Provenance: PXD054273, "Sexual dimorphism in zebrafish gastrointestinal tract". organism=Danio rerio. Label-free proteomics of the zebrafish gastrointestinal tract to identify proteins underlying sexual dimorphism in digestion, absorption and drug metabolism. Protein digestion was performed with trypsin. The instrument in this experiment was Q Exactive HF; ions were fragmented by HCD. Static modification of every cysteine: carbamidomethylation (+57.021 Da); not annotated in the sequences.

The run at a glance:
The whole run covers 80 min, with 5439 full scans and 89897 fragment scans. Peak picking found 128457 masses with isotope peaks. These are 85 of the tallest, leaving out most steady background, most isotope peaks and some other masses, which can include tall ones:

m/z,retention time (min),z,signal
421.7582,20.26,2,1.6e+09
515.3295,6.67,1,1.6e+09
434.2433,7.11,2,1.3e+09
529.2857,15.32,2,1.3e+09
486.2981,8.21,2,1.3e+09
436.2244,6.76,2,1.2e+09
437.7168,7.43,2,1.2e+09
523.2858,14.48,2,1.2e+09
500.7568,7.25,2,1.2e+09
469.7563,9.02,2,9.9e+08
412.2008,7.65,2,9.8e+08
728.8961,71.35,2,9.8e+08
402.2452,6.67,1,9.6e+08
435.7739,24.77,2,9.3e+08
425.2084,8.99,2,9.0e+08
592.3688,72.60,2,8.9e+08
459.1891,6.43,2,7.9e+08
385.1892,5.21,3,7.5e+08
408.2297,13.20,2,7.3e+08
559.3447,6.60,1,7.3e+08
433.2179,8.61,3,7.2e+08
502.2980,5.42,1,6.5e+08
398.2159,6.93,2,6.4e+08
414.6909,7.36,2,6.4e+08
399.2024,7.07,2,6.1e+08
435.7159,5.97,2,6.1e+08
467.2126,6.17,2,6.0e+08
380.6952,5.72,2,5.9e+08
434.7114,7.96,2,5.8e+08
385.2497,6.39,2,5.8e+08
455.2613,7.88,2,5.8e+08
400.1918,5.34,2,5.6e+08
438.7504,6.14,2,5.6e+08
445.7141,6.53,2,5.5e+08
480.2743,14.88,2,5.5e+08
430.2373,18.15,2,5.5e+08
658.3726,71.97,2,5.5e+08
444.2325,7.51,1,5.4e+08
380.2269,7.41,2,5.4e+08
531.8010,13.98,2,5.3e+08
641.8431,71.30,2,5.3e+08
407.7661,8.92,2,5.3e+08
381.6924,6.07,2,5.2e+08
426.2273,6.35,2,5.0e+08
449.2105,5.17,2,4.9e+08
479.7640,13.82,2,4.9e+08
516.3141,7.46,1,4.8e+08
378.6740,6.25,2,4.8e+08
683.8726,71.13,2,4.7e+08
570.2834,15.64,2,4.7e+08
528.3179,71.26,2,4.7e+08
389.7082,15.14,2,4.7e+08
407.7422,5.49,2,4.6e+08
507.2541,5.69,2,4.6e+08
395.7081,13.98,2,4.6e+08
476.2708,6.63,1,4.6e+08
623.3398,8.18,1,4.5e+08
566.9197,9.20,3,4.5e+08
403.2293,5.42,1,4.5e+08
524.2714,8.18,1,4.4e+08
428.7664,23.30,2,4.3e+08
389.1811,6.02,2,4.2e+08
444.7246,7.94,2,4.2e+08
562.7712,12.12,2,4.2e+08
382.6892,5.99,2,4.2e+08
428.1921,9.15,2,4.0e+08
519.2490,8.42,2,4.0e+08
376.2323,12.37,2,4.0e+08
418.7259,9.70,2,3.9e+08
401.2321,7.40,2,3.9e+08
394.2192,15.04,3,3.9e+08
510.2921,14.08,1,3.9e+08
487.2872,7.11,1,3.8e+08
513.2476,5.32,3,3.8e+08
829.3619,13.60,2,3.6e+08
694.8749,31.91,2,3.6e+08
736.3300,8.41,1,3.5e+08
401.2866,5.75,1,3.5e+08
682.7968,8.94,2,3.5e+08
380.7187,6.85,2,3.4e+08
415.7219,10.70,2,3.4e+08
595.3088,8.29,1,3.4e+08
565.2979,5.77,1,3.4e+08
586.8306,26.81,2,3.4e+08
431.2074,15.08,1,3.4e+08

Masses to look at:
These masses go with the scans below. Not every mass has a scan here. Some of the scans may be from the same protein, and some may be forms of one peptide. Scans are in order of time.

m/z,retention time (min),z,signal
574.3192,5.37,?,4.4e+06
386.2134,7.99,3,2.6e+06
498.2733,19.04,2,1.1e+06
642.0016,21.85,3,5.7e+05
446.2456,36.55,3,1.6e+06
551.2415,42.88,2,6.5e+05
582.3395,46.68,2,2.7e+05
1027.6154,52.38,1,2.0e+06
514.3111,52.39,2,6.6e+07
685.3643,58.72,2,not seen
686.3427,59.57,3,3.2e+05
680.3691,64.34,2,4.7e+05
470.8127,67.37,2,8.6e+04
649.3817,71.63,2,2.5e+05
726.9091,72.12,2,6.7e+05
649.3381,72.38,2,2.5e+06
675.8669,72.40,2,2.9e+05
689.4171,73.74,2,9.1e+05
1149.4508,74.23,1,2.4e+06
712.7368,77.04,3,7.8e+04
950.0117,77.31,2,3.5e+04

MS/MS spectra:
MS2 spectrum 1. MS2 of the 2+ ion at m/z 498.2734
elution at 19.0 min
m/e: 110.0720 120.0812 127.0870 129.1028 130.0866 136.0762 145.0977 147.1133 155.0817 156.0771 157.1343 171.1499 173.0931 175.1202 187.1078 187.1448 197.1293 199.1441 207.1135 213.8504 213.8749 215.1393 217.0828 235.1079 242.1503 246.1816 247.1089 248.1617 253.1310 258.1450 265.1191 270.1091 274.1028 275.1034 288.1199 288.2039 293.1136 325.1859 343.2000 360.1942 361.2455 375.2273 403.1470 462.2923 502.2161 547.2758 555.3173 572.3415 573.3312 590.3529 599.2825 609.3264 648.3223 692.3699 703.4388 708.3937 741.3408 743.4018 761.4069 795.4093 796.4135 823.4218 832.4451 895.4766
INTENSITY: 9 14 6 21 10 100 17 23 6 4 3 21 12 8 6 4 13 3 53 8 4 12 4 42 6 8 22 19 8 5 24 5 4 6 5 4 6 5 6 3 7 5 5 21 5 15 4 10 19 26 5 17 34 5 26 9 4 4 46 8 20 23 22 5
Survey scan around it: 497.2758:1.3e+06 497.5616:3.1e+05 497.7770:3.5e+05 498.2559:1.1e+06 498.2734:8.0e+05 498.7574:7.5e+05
Proposed peptide: EYIQTITK (confident, 98%)
Explained peaks:
147.1133	y1
248.1617	y2
361.2455	y3
462.2923	y4
590.3529	y5
703.4388	y6
293.1136	b2
129.1028	y1-18
130.0866	y1-17
572.3415	y5-18
573.3312	y5-17
275.1034	b2-18
265.1191	a2
325.1859	int IQT-18
343.2000	int IQT
136.0762	imm(Y)

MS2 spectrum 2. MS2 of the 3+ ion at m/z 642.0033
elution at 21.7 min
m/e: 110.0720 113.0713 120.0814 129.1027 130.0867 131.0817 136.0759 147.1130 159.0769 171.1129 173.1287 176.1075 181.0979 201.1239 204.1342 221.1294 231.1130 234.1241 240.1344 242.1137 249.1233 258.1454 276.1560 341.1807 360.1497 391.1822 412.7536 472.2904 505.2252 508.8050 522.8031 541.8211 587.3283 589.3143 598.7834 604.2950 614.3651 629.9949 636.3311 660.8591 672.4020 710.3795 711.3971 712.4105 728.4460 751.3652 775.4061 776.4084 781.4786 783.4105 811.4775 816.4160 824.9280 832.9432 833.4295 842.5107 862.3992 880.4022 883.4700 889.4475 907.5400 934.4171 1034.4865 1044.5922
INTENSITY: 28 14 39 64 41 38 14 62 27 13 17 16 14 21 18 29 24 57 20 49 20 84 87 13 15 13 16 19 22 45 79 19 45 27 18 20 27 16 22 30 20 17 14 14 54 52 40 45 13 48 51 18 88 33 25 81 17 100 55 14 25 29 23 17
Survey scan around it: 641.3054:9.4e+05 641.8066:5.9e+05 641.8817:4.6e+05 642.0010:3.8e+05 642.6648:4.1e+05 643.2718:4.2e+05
Proposed peptide: GTTVVRPMLHEVVNDEK (likely, 75%)
Explained peaks:
147.1130	y1
276.1560	y2
391.1822	y3
505.2252	y4
604.2950	y5
783.4105	y13(2+)
832.9432	y14(2+)
883.4700	y15(2+)
589.3143	y15(3+)
159.0769	b2
614.3651	b6
660.8591	b12(2+)
824.9280	b15(2+)
889.4475	b16(2+)
129.1027	y1-18
130.0867	y1-17
258.1454	y2-18
598.7834	y10-17(2+)
242.1137	b3-18
341.1807	b4-18
816.4160	b15-17(2+)
131.0817	a2
636.3311	precursor-17(3+)
173.1287	int TV-28
201.1239	int TV
110.0720	imm(H)

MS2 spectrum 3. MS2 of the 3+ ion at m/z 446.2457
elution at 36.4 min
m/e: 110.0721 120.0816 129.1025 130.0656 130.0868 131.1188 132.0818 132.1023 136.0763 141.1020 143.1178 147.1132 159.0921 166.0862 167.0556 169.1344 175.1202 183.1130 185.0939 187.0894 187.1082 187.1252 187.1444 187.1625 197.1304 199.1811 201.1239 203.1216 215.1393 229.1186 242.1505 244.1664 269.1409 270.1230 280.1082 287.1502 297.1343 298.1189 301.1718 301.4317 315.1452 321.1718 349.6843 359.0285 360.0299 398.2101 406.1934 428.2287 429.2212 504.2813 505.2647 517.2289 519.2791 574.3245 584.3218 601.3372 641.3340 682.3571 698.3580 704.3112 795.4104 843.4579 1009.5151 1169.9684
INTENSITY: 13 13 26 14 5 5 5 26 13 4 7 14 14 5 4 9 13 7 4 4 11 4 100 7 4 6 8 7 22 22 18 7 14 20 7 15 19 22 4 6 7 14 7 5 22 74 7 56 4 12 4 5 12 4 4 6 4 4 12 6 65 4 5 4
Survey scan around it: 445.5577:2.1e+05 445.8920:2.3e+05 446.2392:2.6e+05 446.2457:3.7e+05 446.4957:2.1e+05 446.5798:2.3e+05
Proposed peptide: TLIDVPGHESLR (confident, 99%)
Explained peaks:
175.1202	y1
504.2813	y4
641.3340	y5
321.1718	y5(2+)
698.3580	y6
349.6843	y6(2+)
795.4104	y7
398.2101	y7(2+)
1009.5151	y9
505.2647	y9(2+)
215.1393	b2
197.1304	b2-18
187.1444	a2
110.0721	imm(H)

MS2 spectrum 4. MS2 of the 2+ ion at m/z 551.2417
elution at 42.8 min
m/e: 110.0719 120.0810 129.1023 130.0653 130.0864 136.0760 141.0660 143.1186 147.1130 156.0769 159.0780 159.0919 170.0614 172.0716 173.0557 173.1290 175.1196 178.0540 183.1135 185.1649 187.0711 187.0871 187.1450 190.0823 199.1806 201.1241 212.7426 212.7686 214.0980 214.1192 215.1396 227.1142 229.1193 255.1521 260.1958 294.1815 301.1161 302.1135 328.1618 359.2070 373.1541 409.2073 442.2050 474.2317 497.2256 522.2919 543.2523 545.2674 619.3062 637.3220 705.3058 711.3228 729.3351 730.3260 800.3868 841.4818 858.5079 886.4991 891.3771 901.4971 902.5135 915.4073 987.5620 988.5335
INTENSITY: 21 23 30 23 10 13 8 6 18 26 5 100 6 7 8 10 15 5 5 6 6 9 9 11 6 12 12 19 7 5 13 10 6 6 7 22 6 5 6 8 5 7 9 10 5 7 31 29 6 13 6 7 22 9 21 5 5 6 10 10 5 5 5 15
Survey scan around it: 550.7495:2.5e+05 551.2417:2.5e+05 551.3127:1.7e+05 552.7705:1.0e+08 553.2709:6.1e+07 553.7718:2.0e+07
Proposed peptide: ADWWTNTAH (confident, 99%)
Explained peaks:
156.0769	y1
227.1142	y2
328.1618	y3
442.2050	y4
543.2523	y5
729.3351	y6
915.4073	y7
187.0711	b2
373.1541	b3
711.3228	y6-18
159.0780	a2
110.0719	imm(H)
159.0919	imm(W)

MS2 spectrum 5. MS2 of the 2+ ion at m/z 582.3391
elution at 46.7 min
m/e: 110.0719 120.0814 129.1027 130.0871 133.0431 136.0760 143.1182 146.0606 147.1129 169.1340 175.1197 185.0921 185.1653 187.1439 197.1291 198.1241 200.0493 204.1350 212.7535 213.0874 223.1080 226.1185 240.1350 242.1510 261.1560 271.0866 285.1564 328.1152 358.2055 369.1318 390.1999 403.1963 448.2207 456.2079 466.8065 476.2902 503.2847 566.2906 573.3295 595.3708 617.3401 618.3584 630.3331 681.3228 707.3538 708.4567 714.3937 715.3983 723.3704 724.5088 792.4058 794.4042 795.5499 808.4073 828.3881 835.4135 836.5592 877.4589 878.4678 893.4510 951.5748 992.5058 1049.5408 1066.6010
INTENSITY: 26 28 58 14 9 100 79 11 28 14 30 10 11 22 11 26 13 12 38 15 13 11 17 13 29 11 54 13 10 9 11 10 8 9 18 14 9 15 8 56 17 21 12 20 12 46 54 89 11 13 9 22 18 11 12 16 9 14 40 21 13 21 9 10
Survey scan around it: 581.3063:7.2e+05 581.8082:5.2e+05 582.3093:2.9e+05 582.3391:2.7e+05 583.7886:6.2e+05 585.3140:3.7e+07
Proposed peptide: not identified

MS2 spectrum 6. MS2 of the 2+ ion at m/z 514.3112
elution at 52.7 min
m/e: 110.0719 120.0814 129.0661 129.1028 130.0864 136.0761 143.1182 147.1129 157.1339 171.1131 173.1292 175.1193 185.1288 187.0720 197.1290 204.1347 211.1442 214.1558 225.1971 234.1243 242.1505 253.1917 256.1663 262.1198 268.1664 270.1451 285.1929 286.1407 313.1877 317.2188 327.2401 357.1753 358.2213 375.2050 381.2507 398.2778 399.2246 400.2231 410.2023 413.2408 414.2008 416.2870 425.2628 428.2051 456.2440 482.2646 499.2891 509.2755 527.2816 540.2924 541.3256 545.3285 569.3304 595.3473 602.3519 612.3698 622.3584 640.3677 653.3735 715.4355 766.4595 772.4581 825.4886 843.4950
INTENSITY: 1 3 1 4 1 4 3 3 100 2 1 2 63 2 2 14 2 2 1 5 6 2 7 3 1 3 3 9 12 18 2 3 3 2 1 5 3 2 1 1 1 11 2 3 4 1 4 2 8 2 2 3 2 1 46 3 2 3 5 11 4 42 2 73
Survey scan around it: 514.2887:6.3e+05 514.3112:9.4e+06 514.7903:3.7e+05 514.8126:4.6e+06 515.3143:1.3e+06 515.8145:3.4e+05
Proposed peptide: ALAGIGEVLGK (confident, 99%)
Explained peaks:
147.1129	y1
204.1347	y2
317.2188	y3
416.2870	y4
545.3285	y5
602.3519	y6
715.4355	y7
358.2213	y7(2+)
772.4581	y8
843.4950	y9
185.1288	b2
256.1663	b3
313.1877	b4
129.1028	y1-18
130.0864	y1-17
398.2778	y4-18
825.4886	y9-18
157.1339	a2
285.1929	a4
129.0661	int AG
143.1182	int GI-28
171.1131	int GI
187.0720	int GE
242.1505	int LAG
286.1407	int GEV
357.1753	int GIGE
399.2246	int IGEV

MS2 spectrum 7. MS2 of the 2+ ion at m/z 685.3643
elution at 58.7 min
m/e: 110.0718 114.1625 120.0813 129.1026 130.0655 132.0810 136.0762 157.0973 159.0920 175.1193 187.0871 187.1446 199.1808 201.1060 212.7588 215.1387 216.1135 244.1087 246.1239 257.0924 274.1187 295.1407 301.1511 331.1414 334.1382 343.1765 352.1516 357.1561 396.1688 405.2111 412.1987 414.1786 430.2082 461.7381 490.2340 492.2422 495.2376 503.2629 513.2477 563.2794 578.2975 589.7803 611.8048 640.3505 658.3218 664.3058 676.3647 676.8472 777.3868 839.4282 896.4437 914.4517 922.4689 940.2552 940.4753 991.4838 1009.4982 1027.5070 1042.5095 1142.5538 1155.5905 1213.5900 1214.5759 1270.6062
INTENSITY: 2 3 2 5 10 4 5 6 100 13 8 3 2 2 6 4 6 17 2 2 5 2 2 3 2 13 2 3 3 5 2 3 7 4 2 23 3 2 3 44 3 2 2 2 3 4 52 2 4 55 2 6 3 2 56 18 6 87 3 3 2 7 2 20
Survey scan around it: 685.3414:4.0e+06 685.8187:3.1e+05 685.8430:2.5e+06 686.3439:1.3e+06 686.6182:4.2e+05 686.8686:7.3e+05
Proposed peptide: TILQHLSESWR (probable, 95%)
Explained peaks:
175.1193	y1
664.3058	y5
777.3868	y6
914.4517	y7
1042.5095	y8
1155.5905	y9
578.2975	y9(2+)
215.1387	b2
896.4437	y7-18
513.2477	y8-17(2+)
187.1446	a2
676.3647	precursor-18(2+)
676.8472	precursor-17(2+)
110.0718	imm(H)
159.0920	imm(W)
Probable second peptide in the scan: VGWSTYLASTER [z=2] - b2 157.0973, b3 343.1765, y3 405.2111, b4 430.2082, y4 492.2422, y5 563.2794, y7 839.4282, y8 940.4753, y9 1027.5070, y10 1213.5900, y11 1270.6062

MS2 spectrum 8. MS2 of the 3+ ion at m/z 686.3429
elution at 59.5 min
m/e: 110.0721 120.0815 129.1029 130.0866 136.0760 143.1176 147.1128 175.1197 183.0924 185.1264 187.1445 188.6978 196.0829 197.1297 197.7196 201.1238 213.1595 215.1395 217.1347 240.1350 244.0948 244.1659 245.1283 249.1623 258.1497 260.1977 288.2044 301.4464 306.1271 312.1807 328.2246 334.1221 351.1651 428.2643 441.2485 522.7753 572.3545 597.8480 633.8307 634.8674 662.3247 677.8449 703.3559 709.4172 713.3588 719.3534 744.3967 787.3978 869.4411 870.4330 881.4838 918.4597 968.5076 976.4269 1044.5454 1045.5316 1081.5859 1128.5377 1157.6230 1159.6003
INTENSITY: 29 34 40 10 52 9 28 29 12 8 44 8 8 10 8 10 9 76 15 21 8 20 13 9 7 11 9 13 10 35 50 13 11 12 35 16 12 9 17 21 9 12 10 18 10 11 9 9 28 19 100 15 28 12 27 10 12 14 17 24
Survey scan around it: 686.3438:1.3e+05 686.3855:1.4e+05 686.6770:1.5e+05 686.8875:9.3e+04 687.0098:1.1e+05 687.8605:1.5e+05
Proposed peptide: (-17.03)-QKEDSYEIIVCHANVIR (confident, 99%)
Explained peaks:
175.1197	y1
288.2044	y2
572.3545	y5
709.4172	y6
869.4411	y7
968.5076	y8
1081.5859	y9
597.8480	y10(2+)
240.1350	b2
976.4269	b8
351.1651	b3-18
110.0721	imm(H)
136.0760	imm(Y)
Probable second peptide in the scan: TLLYPQDLPVGR [z=2] - b2 215.1395, b3 328.2246, y4 428.2643, y8 881.4838, y9 1044.5454

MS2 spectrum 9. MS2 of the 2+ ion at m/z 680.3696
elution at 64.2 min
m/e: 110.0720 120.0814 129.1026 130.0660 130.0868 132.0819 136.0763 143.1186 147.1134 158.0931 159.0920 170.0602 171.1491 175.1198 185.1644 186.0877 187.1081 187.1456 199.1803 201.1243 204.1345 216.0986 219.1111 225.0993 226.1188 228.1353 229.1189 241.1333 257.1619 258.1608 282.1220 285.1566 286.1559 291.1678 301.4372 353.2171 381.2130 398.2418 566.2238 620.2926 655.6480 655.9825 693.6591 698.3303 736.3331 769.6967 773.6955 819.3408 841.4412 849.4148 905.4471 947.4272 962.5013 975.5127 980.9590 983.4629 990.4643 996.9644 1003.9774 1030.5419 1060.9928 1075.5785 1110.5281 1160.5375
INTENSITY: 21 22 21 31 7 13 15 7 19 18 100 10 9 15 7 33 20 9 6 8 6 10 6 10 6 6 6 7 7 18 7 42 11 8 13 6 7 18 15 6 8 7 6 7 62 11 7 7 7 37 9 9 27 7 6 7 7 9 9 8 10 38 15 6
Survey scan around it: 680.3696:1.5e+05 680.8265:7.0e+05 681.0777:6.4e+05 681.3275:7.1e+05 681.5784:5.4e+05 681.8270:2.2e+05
Proposed peptide: NAVLLLGLCDSGK (confident, 99%)
Explained peaks:
147.1134	y1
204.1345	y2
291.1678	y3
566.2238	y5
736.3331	y7
849.4148	y8
962.5013	y9
1075.5785	y10
186.0877	b2
285.1566	b3
398.2418	b4
129.1026	y1-18
130.0868	y1-17
187.1081	y2-17
381.2130	b4-17
158.0931	a2
257.1619	a3

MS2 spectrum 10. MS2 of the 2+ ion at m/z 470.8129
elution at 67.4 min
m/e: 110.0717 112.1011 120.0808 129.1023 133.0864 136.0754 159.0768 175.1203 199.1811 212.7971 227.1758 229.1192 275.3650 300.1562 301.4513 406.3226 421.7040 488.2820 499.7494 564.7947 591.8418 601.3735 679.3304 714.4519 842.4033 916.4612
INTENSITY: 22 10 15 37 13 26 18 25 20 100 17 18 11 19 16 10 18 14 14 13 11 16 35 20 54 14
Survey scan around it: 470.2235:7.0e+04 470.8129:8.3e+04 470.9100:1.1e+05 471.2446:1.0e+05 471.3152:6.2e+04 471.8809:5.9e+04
Proposed peptide: LLILALER (probable, 85%)
Explained peaks:
175.1203	y1
488.2820	y4
601.3735	y5
714.4519	y6
227.1758	b2
199.1811	a2

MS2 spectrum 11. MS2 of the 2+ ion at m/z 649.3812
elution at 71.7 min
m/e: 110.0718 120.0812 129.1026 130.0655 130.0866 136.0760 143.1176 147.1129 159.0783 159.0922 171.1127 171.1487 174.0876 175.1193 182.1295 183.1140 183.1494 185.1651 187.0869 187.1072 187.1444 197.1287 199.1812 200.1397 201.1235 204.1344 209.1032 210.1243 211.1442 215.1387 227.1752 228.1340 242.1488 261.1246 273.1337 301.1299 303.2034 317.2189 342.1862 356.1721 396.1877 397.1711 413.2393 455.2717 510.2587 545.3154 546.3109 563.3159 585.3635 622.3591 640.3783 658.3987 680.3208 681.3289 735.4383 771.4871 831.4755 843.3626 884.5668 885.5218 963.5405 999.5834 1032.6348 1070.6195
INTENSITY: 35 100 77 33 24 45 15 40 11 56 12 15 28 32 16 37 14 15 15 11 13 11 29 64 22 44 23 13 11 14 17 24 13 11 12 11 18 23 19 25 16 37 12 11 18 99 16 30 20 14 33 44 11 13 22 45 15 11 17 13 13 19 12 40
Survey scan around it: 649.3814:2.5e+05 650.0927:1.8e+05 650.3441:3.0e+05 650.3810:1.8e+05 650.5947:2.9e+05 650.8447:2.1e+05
Proposed peptide: QVADIILPMIGK (confident, 99%)
Explained peaks:
147.1129	y1
204.1344	y2
317.2189	y3
545.3154	y5
658.3987	y6
771.4871	y7
884.5668	y8
999.5834	y9
1070.6195	y10
228.1340	b2
640.3783	b6
129.1026	y1-18
130.0866	y1-17
187.1072	y2-17
210.1243	b2-18
396.1877	b4-18
397.1711	b4-17
510.2587	b5-17
622.3591	b6-18
735.4383	b7-18
963.5405	b9-18
200.1397	a2
143.1176	int VA-28
171.1127	int VA
183.1494	int LP-28
199.1812	int II-28
211.1442	int LP
227.1752	int II
342.1862	int LPM
413.2393	int ADII
455.2717	int ILPM

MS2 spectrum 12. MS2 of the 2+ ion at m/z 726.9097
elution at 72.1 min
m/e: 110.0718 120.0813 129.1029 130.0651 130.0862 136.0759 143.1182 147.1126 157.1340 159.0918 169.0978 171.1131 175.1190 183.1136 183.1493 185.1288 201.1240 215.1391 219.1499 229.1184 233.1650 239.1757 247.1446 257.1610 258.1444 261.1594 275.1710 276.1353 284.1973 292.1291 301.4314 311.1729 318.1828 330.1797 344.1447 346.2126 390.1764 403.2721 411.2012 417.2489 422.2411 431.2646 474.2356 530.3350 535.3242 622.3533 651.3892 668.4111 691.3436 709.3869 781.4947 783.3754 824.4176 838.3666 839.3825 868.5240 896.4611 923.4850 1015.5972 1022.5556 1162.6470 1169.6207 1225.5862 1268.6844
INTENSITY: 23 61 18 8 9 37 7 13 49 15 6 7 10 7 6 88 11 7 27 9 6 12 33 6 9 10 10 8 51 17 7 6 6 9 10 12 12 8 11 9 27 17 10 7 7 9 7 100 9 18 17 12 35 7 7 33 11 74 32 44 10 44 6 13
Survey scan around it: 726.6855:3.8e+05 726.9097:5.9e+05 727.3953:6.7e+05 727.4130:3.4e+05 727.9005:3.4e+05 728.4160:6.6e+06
Proposed peptide: AIVFVVDSSIFQK (confident, 99%)
Explained peaks:
147.1126	y1
275.1710	y2
422.2411	y3
535.3242	y4
622.3533	y5
709.3869	y6
824.4176	y7
923.4850	y8
1022.5556	y9
1169.6207	y10
1268.6844	y11
185.1288	b2
284.1973	b3
431.2646	b4
530.3350	b5
129.1029	y1-18
130.0862	y1-17
257.1610	y2-18
258.1444	y2-17
157.1340	a2
403.2721	a4
183.1136	int SI-18
201.1240	int SI
219.1499	int VF-28
233.1650	int IF-28
247.1446	int VF
261.1594	int IF
276.1353	int FQ
346.2126	int VFV
120.0813	imm(F)
Probable second peptide in the scan: AGYFFSIPPSIVR [z=2] - y1 175.1190, b3 292.1291, y6 668.4111, y7 781.4947, y8 868.5240, y9 1015.5972

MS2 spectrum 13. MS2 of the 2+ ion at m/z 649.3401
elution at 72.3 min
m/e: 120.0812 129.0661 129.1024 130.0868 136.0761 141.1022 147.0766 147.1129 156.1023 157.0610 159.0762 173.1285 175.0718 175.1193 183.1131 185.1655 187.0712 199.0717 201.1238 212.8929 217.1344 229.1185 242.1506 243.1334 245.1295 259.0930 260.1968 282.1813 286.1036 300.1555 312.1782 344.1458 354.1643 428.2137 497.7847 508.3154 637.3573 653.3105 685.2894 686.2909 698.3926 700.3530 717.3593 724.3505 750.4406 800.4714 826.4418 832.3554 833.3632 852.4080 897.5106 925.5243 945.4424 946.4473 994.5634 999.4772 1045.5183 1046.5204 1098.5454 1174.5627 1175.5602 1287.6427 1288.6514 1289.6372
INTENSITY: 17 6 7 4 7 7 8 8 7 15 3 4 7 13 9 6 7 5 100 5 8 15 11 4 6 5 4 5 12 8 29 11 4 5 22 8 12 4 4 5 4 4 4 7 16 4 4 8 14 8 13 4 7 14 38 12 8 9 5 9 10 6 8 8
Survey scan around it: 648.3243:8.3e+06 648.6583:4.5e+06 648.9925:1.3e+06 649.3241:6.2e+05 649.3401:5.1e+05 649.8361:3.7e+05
Proposed peptide: SSEPFLETFLK (confident, 99%)
Explained peaks:
147.1129	y1
260.1968	y2
508.3154	y4
637.3573	y5
750.4406	y6
897.5106	y7
994.5634	y8
497.7847	y8(2+)
175.0718	b2
129.1024	y1-18
130.0868	y1-17
157.0610	b2-18
286.1036	b3-18
147.0766	a2
120.0812	imm(F)

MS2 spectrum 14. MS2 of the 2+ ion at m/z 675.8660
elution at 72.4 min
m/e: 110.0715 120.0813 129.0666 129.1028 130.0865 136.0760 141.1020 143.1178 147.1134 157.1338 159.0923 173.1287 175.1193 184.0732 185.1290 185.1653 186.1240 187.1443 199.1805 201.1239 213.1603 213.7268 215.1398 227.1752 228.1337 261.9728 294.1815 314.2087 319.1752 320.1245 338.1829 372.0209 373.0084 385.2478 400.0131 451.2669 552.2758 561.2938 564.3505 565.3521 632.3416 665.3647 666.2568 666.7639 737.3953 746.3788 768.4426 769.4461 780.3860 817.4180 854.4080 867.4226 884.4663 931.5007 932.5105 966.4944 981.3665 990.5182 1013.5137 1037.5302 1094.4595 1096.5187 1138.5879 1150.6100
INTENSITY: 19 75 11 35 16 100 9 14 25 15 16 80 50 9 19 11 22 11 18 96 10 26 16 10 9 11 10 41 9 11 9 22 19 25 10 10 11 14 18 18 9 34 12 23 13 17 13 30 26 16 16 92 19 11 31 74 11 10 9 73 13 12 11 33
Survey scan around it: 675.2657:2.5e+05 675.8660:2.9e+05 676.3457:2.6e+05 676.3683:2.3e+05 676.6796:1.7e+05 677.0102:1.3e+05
Proposed peptide: SLLAVSDLFTER (confident, 99%)
Explained peaks:
175.1193	y1
552.2758	y4
665.3647	y5
780.3860	y6
867.4226	y7
966.4944	y8
1037.5302	y9
1150.6100	y10
201.1239	b2
314.2087	b3
385.2478	b4
173.1287	a2
157.1338	int LA-28
185.1290	int LA
199.1805	int LL-28
227.1752	int LL
120.0813	imm(F)

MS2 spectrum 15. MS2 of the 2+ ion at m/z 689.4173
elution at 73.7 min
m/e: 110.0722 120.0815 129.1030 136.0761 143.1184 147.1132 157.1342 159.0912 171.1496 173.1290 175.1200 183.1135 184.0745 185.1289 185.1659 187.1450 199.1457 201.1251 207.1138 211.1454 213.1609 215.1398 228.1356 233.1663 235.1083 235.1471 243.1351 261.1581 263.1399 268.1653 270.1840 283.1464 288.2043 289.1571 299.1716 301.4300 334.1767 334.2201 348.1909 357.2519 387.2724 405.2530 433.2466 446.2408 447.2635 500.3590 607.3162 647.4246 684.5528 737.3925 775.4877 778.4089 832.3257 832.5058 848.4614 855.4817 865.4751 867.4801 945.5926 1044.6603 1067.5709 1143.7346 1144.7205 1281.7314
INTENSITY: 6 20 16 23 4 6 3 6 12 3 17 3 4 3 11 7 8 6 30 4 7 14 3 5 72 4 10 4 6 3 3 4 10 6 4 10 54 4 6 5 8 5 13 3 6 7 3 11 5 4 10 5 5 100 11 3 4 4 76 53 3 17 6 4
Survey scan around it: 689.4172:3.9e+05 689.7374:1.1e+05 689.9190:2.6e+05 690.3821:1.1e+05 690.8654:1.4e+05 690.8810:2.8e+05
Proposed peptide: AYVVLGQFLVLR (confident, 99%)
Explained peaks:
175.1200	y1
288.2043	y2
387.2724	y3
500.3590	y4
647.4246	y5
775.4877	y6
832.5058	y7
945.5926	y8
1044.6603	y9
1143.7346	y10
235.1083	b2
334.1767	b3
433.2466	b4
207.1138	a2
405.2530	a4
171.1496	int VV-28
185.1659	int VL-28
199.1457	int VV
213.1609	int VL
235.1471	int YV-28
263.1399	int YV
270.1840	int VLG
299.1716	int LGQ
446.2408	int LGQF
120.0815	imm(F)
136.0761	imm(Y)

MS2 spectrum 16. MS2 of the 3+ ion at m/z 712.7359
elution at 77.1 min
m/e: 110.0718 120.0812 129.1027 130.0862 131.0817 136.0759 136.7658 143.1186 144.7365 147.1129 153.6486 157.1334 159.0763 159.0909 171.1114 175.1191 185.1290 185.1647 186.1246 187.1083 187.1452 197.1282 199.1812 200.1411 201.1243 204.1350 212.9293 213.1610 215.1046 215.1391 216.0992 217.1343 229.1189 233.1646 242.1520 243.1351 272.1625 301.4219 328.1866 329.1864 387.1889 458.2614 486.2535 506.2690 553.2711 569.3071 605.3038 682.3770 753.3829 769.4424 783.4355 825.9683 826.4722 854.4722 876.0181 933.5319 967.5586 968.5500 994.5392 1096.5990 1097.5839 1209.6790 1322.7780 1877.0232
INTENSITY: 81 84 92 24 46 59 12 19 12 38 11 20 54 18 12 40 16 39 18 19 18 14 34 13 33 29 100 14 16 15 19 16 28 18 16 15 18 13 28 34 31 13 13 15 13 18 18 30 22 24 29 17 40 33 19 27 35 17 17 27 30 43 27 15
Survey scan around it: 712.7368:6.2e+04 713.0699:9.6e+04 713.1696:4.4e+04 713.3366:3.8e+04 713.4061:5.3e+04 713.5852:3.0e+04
Proposed peptide: SALDVLSQLLELATLHDIGK (confident, 99%)
Explained peaks:
147.1129	y1
204.1350	y2
569.3071	y5
682.3770	y6
783.4355	y7
854.4722	y8
967.5586	y9
1096.5990	y10
1209.6790	y11
1322.7780	y12
769.4424	y14(2+)
825.9683	y15(2+)
159.0763	b2
272.1625	b3
387.1889	b4
486.2535	b5
129.1027	y1-18
130.0862	y1-17
186.1246	y2-18
187.1083	y2-17
131.0817	a2
458.2614	a5
328.1866	int LDV
110.0718	imm(H)

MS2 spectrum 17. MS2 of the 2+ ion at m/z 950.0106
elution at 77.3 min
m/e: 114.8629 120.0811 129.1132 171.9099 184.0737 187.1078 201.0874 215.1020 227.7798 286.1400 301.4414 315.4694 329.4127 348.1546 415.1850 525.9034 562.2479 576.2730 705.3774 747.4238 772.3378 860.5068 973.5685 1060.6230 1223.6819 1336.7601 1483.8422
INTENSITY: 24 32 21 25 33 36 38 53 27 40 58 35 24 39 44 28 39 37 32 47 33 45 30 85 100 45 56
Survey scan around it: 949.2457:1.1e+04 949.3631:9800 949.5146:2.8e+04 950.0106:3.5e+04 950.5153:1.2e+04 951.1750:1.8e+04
Proposed peptide: DVAEFLYSILTDSILAK picked at isotope +1 (confident, 99%)
Explained peaks:
747.4238	y7
860.5068	y8
1060.6230	y10
1223.6819	y11
1336.7601	y12
1483.8422	y13
215.1020	b2
286.1400	b3
415.1850	b4
562.2479	b5
187.1078	a2
201.0874	int AE
348.1546	int AEF
120.0811	imm(F)

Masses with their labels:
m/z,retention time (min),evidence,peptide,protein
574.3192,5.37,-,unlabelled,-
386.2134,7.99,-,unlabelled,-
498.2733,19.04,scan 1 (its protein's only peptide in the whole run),EYIQTITK,alox5ap (rests on one peptide)
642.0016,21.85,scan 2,GTTVVRPMLHEVVNDEK (uncertain),-
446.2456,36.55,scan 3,TLIDVPGHESLR,srprb
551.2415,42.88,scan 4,ADWWTNTAH,prpf8
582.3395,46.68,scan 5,unlabelled,-
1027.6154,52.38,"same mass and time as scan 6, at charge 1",ALAGIGEVLGK,banf1
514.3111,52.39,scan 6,ALAGIGEVLGK,banf1
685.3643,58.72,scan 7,TILQHLSESWR,prpf8
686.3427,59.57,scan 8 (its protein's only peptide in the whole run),(-17.03)-QKEDSYEIIVCHANVIR,pgam5 (rests on one peptide)
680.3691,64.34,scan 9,NAVLLLGLCDSGK,srprb
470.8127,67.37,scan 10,LLILALER,prpf8
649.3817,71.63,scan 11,QVADIILPMIGK,htt
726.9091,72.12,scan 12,AIVFVVDSSIFQK,srprb
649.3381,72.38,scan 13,SSEPFLETFLK,srprb
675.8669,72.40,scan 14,SLLAVSDLFTER,htt
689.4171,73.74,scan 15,AYVVLGQFLVLR,banf1
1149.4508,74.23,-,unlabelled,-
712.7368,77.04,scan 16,SALDVLSQLLELATLHDIGK,htt
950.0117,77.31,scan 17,DVAEFLYSILTDSILAK picked at isotope +1,srprb

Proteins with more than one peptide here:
- Scans 3, 9, 12, 13 and 17: 5 peptides of Signal recognition particle receptor subunit beta (srprb, Q6DGW3). These scans cover residues 13-23, 61-73, 110-121, 134-146 and 150-166 of its 266 residues.
- Scans 4, 7 and 10: 3 peptides of Pre-mRNA-processing-splicing factor 8 (prpf8, A0A8M2B4I2). These scans cover residues 715-725, 754-762 and 845-852 of its 2342 residues.
- Scans 6 and 15: 2 peptides of Barrier-to-autointegration factor (banf1, Q6P026). These scans cover residues 23-33 and 43-54 of its 90 residues.
- Scans 11, 14 and 16: 3 peptides of Huntingtin (htt, O42269). These scans cover residues 1243-1262, 1583-1594 and 2676-2687 of its 3121 residues.